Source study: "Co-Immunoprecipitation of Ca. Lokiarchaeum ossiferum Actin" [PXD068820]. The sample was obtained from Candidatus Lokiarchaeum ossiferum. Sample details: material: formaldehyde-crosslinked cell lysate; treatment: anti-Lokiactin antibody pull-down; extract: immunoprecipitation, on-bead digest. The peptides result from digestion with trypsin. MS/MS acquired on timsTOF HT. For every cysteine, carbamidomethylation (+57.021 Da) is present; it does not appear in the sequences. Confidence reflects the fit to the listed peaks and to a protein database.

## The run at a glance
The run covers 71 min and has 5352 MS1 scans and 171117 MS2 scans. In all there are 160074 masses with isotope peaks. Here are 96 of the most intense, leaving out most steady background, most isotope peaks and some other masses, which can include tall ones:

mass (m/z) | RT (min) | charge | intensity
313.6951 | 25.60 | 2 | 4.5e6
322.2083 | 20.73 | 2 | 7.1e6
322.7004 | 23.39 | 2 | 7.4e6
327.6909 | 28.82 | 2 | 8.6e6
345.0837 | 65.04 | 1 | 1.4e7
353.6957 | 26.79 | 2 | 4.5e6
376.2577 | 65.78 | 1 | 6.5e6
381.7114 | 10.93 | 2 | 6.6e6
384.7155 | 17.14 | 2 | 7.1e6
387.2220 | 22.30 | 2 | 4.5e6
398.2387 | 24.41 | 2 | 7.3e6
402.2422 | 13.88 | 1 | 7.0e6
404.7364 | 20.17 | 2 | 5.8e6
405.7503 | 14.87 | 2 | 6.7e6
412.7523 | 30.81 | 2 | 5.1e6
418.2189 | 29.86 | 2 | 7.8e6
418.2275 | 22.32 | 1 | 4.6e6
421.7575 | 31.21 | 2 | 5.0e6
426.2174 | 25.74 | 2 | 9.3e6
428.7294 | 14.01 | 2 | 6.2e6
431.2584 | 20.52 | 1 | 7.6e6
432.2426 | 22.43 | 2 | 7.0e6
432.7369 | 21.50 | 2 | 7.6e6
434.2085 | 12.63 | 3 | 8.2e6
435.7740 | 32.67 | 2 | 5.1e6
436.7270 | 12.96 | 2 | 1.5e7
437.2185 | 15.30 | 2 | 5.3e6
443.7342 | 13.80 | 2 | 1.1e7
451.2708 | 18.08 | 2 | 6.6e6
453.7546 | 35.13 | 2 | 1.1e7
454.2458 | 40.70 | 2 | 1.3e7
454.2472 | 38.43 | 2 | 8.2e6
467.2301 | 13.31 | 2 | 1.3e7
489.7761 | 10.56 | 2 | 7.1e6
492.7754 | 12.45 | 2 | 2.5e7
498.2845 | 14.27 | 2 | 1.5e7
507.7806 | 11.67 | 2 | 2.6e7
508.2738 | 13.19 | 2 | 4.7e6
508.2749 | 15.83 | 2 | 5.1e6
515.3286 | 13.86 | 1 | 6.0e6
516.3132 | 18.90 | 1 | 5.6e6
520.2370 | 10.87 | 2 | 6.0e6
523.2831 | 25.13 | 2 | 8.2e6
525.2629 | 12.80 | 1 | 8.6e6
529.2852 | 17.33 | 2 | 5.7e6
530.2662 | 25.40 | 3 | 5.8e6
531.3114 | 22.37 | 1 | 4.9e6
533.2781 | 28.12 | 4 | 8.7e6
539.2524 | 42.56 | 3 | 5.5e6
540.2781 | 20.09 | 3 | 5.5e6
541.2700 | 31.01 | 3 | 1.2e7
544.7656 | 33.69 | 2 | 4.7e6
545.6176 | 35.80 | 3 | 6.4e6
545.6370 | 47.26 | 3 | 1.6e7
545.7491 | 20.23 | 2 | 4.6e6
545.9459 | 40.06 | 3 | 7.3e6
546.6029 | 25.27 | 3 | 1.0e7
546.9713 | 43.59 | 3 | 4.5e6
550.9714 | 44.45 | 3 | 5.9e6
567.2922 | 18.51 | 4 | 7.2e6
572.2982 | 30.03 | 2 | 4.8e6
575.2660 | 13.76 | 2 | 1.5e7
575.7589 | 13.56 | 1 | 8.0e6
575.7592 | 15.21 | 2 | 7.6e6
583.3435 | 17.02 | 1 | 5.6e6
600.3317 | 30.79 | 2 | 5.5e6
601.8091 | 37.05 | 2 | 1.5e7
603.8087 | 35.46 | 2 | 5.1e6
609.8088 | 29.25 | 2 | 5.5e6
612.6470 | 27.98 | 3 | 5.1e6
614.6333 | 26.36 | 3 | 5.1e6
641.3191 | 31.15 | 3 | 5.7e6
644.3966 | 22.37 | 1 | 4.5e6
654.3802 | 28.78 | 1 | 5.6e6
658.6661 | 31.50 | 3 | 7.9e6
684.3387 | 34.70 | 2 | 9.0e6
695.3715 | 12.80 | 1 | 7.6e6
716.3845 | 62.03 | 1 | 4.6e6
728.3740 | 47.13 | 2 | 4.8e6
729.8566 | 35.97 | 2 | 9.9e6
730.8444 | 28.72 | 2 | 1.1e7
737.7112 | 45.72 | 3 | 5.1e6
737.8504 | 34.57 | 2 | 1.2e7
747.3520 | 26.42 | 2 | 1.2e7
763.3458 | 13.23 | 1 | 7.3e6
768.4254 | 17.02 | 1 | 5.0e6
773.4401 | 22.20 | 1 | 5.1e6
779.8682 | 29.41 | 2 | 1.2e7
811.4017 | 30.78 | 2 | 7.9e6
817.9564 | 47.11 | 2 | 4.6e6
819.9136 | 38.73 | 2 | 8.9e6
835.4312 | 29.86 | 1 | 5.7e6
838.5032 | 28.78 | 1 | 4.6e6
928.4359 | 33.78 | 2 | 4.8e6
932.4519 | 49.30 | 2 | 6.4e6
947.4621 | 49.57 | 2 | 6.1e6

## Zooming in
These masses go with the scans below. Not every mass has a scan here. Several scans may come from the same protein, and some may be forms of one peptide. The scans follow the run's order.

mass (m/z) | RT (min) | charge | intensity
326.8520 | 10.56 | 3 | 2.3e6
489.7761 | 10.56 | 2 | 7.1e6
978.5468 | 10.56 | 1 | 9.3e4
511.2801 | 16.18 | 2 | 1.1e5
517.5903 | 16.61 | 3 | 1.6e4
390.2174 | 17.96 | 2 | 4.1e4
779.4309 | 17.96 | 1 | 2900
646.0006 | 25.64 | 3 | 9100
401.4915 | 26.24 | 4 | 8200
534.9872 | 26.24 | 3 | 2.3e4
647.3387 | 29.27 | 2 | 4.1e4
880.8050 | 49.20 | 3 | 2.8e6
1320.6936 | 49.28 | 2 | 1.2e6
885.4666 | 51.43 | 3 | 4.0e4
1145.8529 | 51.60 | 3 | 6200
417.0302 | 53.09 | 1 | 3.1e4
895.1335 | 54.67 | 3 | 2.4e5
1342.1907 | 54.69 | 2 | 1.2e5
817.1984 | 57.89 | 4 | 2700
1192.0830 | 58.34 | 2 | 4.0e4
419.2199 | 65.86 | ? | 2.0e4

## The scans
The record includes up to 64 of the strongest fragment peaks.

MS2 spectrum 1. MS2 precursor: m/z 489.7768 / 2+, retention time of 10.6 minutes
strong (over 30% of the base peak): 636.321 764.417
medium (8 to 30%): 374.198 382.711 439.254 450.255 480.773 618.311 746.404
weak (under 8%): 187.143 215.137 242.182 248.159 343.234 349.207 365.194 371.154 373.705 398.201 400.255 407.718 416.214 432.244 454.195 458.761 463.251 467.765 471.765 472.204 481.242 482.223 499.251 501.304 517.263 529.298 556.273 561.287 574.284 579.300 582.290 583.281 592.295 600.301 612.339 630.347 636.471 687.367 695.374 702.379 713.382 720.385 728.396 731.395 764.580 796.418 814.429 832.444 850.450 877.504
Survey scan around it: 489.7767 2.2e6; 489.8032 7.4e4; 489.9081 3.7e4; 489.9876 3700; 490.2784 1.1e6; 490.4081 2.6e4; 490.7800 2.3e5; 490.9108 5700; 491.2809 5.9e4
Candidates:
  TLKGETTTK - firm
Protein: Immunoglobulin G-binding protein G (spg, P06654, Streptococcus sp.), a common contaminant
Fragment matches: y2 248.16, y3 349.21, y4 450.26, y5 579.30, y6 636.32, y7 764.42, y7²⁺ 382.71, y8 877.50, y8²⁺ 439.25, b2 215.14, b3 343.23, b4 400.26, b5 529.30, b6 630.35, b7 731.40, b8 832.44, y4-H2O 432.24, y5-H2O 561.29, y6-H2O 618.31, y7-H2O 746.40, y7-H2O²⁺ 373.71, y7-NH3²⁺ 374.20, b6-H2O 612.34, b7-H2O 713.38, b8-H2O 814.43, b8-H2O²⁺ 407.72, a2 187.14, a5 501.30, p-H2O²⁺ 480.77, internal KGET 416.21

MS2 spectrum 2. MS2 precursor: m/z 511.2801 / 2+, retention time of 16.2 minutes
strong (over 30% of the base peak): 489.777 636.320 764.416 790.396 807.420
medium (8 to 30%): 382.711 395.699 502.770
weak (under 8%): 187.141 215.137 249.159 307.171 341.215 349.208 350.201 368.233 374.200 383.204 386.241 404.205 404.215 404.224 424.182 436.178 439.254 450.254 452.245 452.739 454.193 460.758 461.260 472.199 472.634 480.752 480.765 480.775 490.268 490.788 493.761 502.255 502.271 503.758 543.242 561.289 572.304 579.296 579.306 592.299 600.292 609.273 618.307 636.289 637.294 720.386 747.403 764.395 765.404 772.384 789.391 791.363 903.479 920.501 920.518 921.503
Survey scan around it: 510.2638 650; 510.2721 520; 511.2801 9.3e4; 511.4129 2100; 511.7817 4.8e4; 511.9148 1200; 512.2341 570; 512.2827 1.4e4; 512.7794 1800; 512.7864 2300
Against scan 1, the neutral mass is about 43.01 Da heavier. The peaks in common include scan 1's b2, y3, y4, y5 and y6. Shifted by that mass, divided by the ion's charge: that scan's b3 to 386.24, b5 to 572.30, y7 to 807.42, y7²⁺ to 404.22, y8 to 920.50.
Candidates:
  TLK[Carbamyl]GETTTK - good
Protein: Immunoglobulin G-binding protein G (spg, P06654, Streptococcus sp.), a common contaminant
Fragment matches: y3 349.21, y4 450.25, y5 579.30, y6 636.32, y7 807.42, y7²⁺ 404.22, y8 920.50, y8²⁺ 460.76, b2 215.14, b3 386.24, b5 572.30, y5-H2O 561.29, y6-H2O 618.31, y7-NH3 790.40, y7-NH3²⁺ 395.70, y8-NH3 903.48, y8-NH3²⁺ 452.25, b3-H2O 368.23, a2 187.14, p-H2O²⁺ 502.27, p-NH3²⁺ 502.77, y8²⁺+i 461.26, y8+i 921.50

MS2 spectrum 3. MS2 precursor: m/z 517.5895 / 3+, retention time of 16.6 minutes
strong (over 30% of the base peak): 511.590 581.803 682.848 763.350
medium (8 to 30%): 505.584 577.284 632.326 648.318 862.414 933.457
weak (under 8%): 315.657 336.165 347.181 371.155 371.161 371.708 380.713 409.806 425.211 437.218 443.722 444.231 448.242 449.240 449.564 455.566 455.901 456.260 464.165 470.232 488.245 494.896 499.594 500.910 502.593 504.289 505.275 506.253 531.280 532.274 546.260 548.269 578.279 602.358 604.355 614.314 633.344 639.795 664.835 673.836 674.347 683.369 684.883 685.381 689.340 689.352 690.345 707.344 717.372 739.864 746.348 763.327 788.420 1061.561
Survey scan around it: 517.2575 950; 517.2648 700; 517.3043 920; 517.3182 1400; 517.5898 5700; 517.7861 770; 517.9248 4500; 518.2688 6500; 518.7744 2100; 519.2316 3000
Candidates:
  GETTTKAVDAETAEK - firm
Protein: Immunoglobulin G-binding protein G (spg, P06654, Streptococcus sp.), a common contaminant
Fragment matches: y4 448.24, y5 577.28, y6 648.32, y7 763.35, y8 862.41, y9 933.46, y10 1061.56, y10²⁺ 531.28, y11²⁺ 581.80, y12²⁺ 632.33, y13²⁺ 682.85, b7 689.35, b8 788.42, y6-H2O²⁺ 315.66, y13-H2O²⁺ 673.84, y13-NH3²⁺ 674.35, b4-H2O 371.16, p-H2O³⁺ 511.59

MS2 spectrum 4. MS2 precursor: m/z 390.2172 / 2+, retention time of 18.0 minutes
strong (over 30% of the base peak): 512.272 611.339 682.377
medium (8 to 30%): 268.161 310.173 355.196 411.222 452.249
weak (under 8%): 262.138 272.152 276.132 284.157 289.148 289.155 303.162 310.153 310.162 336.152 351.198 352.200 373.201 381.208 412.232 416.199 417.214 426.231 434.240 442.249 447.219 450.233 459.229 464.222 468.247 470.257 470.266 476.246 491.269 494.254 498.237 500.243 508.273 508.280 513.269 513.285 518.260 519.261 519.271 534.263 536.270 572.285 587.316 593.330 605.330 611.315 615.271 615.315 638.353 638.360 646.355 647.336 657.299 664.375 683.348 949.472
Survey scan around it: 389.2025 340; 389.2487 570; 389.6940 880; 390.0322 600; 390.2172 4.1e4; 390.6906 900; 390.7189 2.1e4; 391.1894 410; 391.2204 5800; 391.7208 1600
Candidates:
  PAVTTYK - firm
Protein: Immunoglobulin G-binding protein G (spg, P06654, Streptococcus sp.), a common contaminant
Fragment matches: y2 310.17, y3 411.22, y4 512.27, y5 611.34, y6 682.38, b3 268.16, b5 470.26, y4-H2O 494.25, y5-H2O 593.33, y6-H2O 664.38, b4-H2O 351.20, b5-H2O 452.25, b6-H2O 615.32, p-H2O²⁺ 381.21

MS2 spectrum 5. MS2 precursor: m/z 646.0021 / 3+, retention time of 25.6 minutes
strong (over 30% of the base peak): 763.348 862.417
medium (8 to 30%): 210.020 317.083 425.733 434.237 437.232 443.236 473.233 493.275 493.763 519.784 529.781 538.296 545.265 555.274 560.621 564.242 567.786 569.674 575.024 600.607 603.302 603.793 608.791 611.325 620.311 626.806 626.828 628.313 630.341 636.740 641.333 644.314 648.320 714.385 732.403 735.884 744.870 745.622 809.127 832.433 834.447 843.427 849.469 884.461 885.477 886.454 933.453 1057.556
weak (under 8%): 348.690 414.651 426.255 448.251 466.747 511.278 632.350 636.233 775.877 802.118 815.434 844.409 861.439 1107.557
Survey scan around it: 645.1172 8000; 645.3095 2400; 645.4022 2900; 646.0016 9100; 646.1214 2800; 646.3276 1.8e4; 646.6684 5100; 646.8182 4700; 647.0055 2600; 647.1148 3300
Against scan 3, the neutral mass is about 385.24 Da heavier. The peaks in common include that scan's y6, y7, y8 and y9.
Candidates:
  TLKGETTTK[Carbamyl]AVDAETAEK - good
Protein: Immunoglobulin G-binding protein G (spg, P06654, Streptococcus sp.), a common contaminant
Fragment matches: y6 648.32, y7 763.35, y8 862.42, y9 933.45, y11²⁺ 603.30, y16²⁺ 861.44, b6 630.34, b8 832.43, b14²⁺ 744.87, y8-H2O 844.41, b5-H2O 511.28, b9-H2O²⁺ 493.28, b9-NH3²⁺ 493.76, b10-NH3 1057.56, b14-H2O²⁺ 735.88, b17-H2O²⁺ 886.45

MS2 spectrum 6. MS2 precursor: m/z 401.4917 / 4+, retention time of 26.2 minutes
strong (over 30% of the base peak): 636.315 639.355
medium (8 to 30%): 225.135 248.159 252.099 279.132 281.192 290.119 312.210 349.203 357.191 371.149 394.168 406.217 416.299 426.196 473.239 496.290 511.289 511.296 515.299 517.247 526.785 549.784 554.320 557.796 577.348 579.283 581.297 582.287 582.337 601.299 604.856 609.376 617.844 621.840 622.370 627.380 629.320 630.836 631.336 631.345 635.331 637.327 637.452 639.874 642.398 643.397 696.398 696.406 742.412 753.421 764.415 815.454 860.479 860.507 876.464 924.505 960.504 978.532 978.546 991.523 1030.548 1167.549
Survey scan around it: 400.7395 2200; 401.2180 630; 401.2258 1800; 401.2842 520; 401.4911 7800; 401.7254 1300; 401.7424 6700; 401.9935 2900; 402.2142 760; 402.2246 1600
Relative to scan 1, this peptide measures about 624.40 Da heavier. Recurring here: scan 1's y2, y3, y6 and y7.
Candidates:
  LVINGKTLKGETTTK - firm
Protein: Immunoglobulin G-binding protein G (spg, P06654, Streptococcus sp.), a common contaminant
Fragment matches: y2 248.16, y3 349.20, y6 636.32, y7 764.42, y9 978.55, y11²⁺ 582.34, y12²⁺ 639.36, b11²⁺ 577.35, y8-NH3 860.48, y12-NH3²⁺ 630.84, y12-NH3²⁺+i 631.34

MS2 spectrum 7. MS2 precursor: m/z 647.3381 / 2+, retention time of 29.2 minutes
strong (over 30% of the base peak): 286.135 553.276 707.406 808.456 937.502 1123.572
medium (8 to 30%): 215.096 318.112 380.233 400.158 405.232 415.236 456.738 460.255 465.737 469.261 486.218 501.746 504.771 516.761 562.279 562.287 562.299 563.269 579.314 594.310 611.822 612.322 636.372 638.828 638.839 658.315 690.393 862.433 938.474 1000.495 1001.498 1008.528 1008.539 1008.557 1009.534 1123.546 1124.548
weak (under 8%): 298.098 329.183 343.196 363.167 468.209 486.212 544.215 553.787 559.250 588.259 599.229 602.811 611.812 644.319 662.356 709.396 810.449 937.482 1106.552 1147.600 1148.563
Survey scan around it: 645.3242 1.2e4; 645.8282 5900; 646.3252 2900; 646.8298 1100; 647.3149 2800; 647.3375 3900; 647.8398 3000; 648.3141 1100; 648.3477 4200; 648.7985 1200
Candidates:
  AVDAETAEK[Methyl]AFK - tentative
  AVDAETAE[Methyl]KAFK - speculative
Protein: Immunoglobulin G-binding protein G (spg, P06654, Streptococcus sp.), a common contaminant
Fragment matches (first sequence): y5 636.37, y6 707.41, y7 808.46, y8 937.50, y8²⁺ 469.26, y9 1008.54, y9²⁺ 504.77, y10 1123.57, y10²⁺ 562.29, y11²⁺ 611.82, b3 286.14, b5 486.22, b7 658.32, b10 1000.50, y6-NH3 690.39, y8-H2O²⁺ 460.26, y10-NH3 1106.55, y10-H2O²⁺ 553.28, y11-H2O²⁺ 602.81, b5-H2O 468.21, p-NH3²⁺ 638.83, internal AEK[Methyl] 343.20, y11²⁺+i 612.32

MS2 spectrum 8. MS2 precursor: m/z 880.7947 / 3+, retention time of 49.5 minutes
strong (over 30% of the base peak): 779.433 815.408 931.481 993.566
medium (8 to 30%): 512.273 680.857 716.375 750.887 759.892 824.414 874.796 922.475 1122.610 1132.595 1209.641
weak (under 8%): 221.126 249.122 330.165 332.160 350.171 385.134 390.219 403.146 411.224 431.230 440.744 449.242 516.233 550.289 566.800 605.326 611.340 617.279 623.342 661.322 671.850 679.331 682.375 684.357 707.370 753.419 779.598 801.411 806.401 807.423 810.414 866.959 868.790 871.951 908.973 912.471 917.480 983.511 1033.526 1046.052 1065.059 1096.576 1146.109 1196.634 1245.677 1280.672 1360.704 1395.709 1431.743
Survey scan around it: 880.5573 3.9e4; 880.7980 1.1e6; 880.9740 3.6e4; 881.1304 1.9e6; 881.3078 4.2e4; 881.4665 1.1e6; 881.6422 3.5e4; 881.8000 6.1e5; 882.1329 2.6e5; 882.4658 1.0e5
Compared with scan 4, the neutral mass is about 1860.94 Da heavier. Shared peaks include scan 4's y3, y4, y5 and y6.
Candidates:
  TFTVTEKPEVIDASELTPAVTTYK - firm
Protein: Immunoglobulin G-binding protein G (spg, P06654, Streptococcus sp.), a common contaminant
Fragment matches: y3 411.22, y4 512.27, y5 611.34, y6 682.38, y7 779.43, y7²⁺ 390.22, y8²⁺ 440.74, y9 993.57, y10 1122.61, y11 1209.64, y11²⁺ 605.33, y12 1280.67, y13 1395.71, y17²⁺ 917.48, y19²⁺ 1046.05, y20²⁺ 1096.58, y21²⁺ 1146.11, y22²⁺ 1196.63, b2 249.12, b3 350.17, b4 449.24, b5 550.29, b6 679.33, b7 807.42, b9 1033.53, b10 1132.60, b10²⁺ 566.80, b11 1245.68, b11²⁺ 623.34, b12 1360.70, b12²⁺ 680.86, b13 1431.74, b13²⁺ 716.38, b14²⁺ 759.89, b15²⁺ 824.41, b17²⁺ 931.48, b20²⁺ 1065.06, y17-NH3²⁺ 908.97, b3-H2O 332.16, b4-H2O 431.23, b6-H2O 661.32, b12-H2O²⁺ 671.85, b13-H2O²⁺ 707.37, b14-H2O²⁺ 750.89, b15-H2O²⁺ 815.41, b16-H2O²⁺ 871.95, b17-H2O²⁺ 922.48, a2 221.13, p-H2O³⁺ 874.80, internal VTE 330.17, internal DASE 403.15

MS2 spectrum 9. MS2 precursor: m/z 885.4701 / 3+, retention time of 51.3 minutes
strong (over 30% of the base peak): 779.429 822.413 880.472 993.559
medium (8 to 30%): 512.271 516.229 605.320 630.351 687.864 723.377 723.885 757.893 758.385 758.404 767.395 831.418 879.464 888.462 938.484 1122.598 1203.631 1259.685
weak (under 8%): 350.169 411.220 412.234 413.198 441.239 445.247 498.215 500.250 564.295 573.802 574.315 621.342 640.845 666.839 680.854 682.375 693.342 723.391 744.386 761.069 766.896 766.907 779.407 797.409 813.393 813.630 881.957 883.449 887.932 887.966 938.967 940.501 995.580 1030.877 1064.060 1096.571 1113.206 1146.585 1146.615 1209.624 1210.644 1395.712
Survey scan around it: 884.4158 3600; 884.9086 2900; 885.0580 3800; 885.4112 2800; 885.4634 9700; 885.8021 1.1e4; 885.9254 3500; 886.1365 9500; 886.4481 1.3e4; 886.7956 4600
Candidates: unassigned

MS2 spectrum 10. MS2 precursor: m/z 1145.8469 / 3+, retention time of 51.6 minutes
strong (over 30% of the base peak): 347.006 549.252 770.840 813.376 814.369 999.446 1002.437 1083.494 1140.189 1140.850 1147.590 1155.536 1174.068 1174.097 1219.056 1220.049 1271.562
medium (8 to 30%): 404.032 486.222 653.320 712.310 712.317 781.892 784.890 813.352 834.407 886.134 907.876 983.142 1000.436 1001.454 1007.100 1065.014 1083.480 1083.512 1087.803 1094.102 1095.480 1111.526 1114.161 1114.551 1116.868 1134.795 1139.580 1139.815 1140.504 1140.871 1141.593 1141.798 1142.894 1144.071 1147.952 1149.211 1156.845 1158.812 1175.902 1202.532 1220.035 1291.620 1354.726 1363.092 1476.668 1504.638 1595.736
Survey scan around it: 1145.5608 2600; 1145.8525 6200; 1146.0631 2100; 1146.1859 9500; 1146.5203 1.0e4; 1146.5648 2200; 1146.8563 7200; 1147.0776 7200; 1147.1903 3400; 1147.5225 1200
Candidates:
  AVDAETAEK[Carbamyl]AFKQYANDNGVDGVWTYDDATK - speculative
  AVDAETAEKAFK[Carbamyl]QYANDNGVDGVWTYDDATK - speculative
Protein: Immunoglobulin G-binding protein G (spg, P06654, Streptococcus sp.), a common contaminant, if the peptide is right
Fragment matches (first sequence): y5 549.25, y6 712.32, y8 999.45, y10 1155.54, y18²⁺ 1002.44, b5 486.22, b20²⁺ 1083.51, p-NH3³⁺ 1140.19

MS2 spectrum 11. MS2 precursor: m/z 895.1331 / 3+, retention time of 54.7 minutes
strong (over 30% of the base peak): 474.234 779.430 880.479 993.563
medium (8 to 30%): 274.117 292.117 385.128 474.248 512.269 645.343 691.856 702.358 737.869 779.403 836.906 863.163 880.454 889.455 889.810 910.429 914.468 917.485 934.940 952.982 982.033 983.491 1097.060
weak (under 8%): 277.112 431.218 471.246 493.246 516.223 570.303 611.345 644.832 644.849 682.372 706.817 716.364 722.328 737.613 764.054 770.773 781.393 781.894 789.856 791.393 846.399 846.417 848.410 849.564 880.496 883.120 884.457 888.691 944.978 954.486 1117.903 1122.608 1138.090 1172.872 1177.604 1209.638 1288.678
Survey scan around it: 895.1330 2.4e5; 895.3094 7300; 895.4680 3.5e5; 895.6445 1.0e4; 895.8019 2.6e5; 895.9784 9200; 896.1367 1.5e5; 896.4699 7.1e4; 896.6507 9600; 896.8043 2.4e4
Relative to scan 8, the neutral mass is about 43.02 Da heavier. The peaks in common include that scan's y4, y5, y6, y7, y9, y10, y11 and y17²⁺. Shifted by that mass, divided by the ion's charge: scan 8's b11 to 1288.68, b11²⁺ to 644.85, b12²⁺ to 702.36, b13²⁺ to 737.87, b14²⁺ to 781.39.
Candidates:
  [Carbamyl]-TFTVTEKPEVIDASELTPAVTTYK - good
Protein: Immunoglobulin G-binding protein G (spg, P06654, Streptococcus sp.), a common contaminant
Fragment matches: y4 512.27, y5 611.35, y6 682.37, y7 779.43, y8 880.48, y9 993.56, y10 1122.61, y11 1209.64, y17²⁺ 917.49, b6 722.33, b8²⁺ 474.25, b11 1288.68, b11²⁺ 644.85, b12²⁺ 702.36, b13²⁺ 737.87, b14²⁺ 781.39, b17²⁺ 952.98, b2-H2O 274.12, b4-H2O 474.23, b15-H2O²⁺ 836.91, p-NH3³⁺ 889.46, b14²⁺+i 781.89

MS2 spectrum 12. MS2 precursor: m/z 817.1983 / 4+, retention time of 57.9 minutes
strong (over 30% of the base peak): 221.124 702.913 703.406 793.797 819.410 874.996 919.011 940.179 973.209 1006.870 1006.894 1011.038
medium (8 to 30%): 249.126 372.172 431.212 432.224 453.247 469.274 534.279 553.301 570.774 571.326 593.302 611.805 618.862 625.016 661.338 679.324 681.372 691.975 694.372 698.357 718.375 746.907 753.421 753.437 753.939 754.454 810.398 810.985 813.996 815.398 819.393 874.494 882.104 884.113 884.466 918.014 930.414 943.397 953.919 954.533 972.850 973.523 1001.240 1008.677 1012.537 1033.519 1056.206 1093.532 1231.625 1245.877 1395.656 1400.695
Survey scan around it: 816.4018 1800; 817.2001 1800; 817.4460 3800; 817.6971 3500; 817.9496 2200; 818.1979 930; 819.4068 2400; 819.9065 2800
Candidates: unknown

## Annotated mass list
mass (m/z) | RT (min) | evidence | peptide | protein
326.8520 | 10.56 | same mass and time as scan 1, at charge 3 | TLKGETTTK | spg of Streptococcus sp., a contaminant
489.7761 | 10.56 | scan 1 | TLKGETTTK | spg of Streptococcus sp., a contaminant
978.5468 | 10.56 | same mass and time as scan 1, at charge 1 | TLKGETTTK | spg of Streptococcus sp., a contaminant
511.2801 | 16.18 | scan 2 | TLK[Carbamyl]GETTTK | spg of Streptococcus sp., a contaminant
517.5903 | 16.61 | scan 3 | GETTTKAVDAETAEK | spg of Streptococcus sp., a contaminant
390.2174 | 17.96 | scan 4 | PAVTTYK | spg of Streptococcus sp., a contaminant
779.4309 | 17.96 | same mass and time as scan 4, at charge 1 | PAVTTYK | spg of Streptococcus sp., a contaminant
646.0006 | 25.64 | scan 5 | TLKGETTTK[Carbamyl]AVDAETAEK | spg of Streptococcus sp., a contaminant
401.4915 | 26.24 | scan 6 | LVINGKTLKGETTTK | spg of Streptococcus sp., a contaminant
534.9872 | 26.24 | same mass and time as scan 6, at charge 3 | LVINGKTLKGETTTK | spg of Streptococcus sp., a contaminant
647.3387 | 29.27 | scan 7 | AVDAETAEK[Methyl]AFK (site uncertain) | spg of Streptococcus sp., a contaminant
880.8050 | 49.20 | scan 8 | TFTVTEKPEVIDASELTPAVTTYK | spg of Streptococcus sp., a contaminant
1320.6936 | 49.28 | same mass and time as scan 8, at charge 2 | TFTVTEKPEVIDASELTPAVTTYK | spg of Streptococcus sp., a contaminant
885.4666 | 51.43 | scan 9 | unknown | -
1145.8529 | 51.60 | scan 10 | AVDAETAEK[Carbamyl]AFKQYANDNGVDGVWTYDDATK (only a guess) | spg of Streptococcus sp., a contaminant, if the peptide is right
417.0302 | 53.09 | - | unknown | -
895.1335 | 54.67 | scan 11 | [Carbamyl]-TFTVTEKPEVIDASELTPAVTTYK | spg of Streptococcus sp., a contaminant
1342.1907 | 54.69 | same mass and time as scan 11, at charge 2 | [Carbamyl]-TFTVTEKPEVIDASELTPAVTTYK | spg of Streptococcus sp., a contaminant
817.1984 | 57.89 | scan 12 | unknown | -
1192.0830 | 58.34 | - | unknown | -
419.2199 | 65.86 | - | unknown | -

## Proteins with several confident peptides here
- Scans 1, 2, 3, 4, 5, 6, 7, 8 and 11: 7 peptides of Immunoglobulin G-binding protein G (spg, P06654, Streptococcus sp.), a common contaminant. These scans cover residues 277-327 of its 448 residues. Scan 10 may belong here too.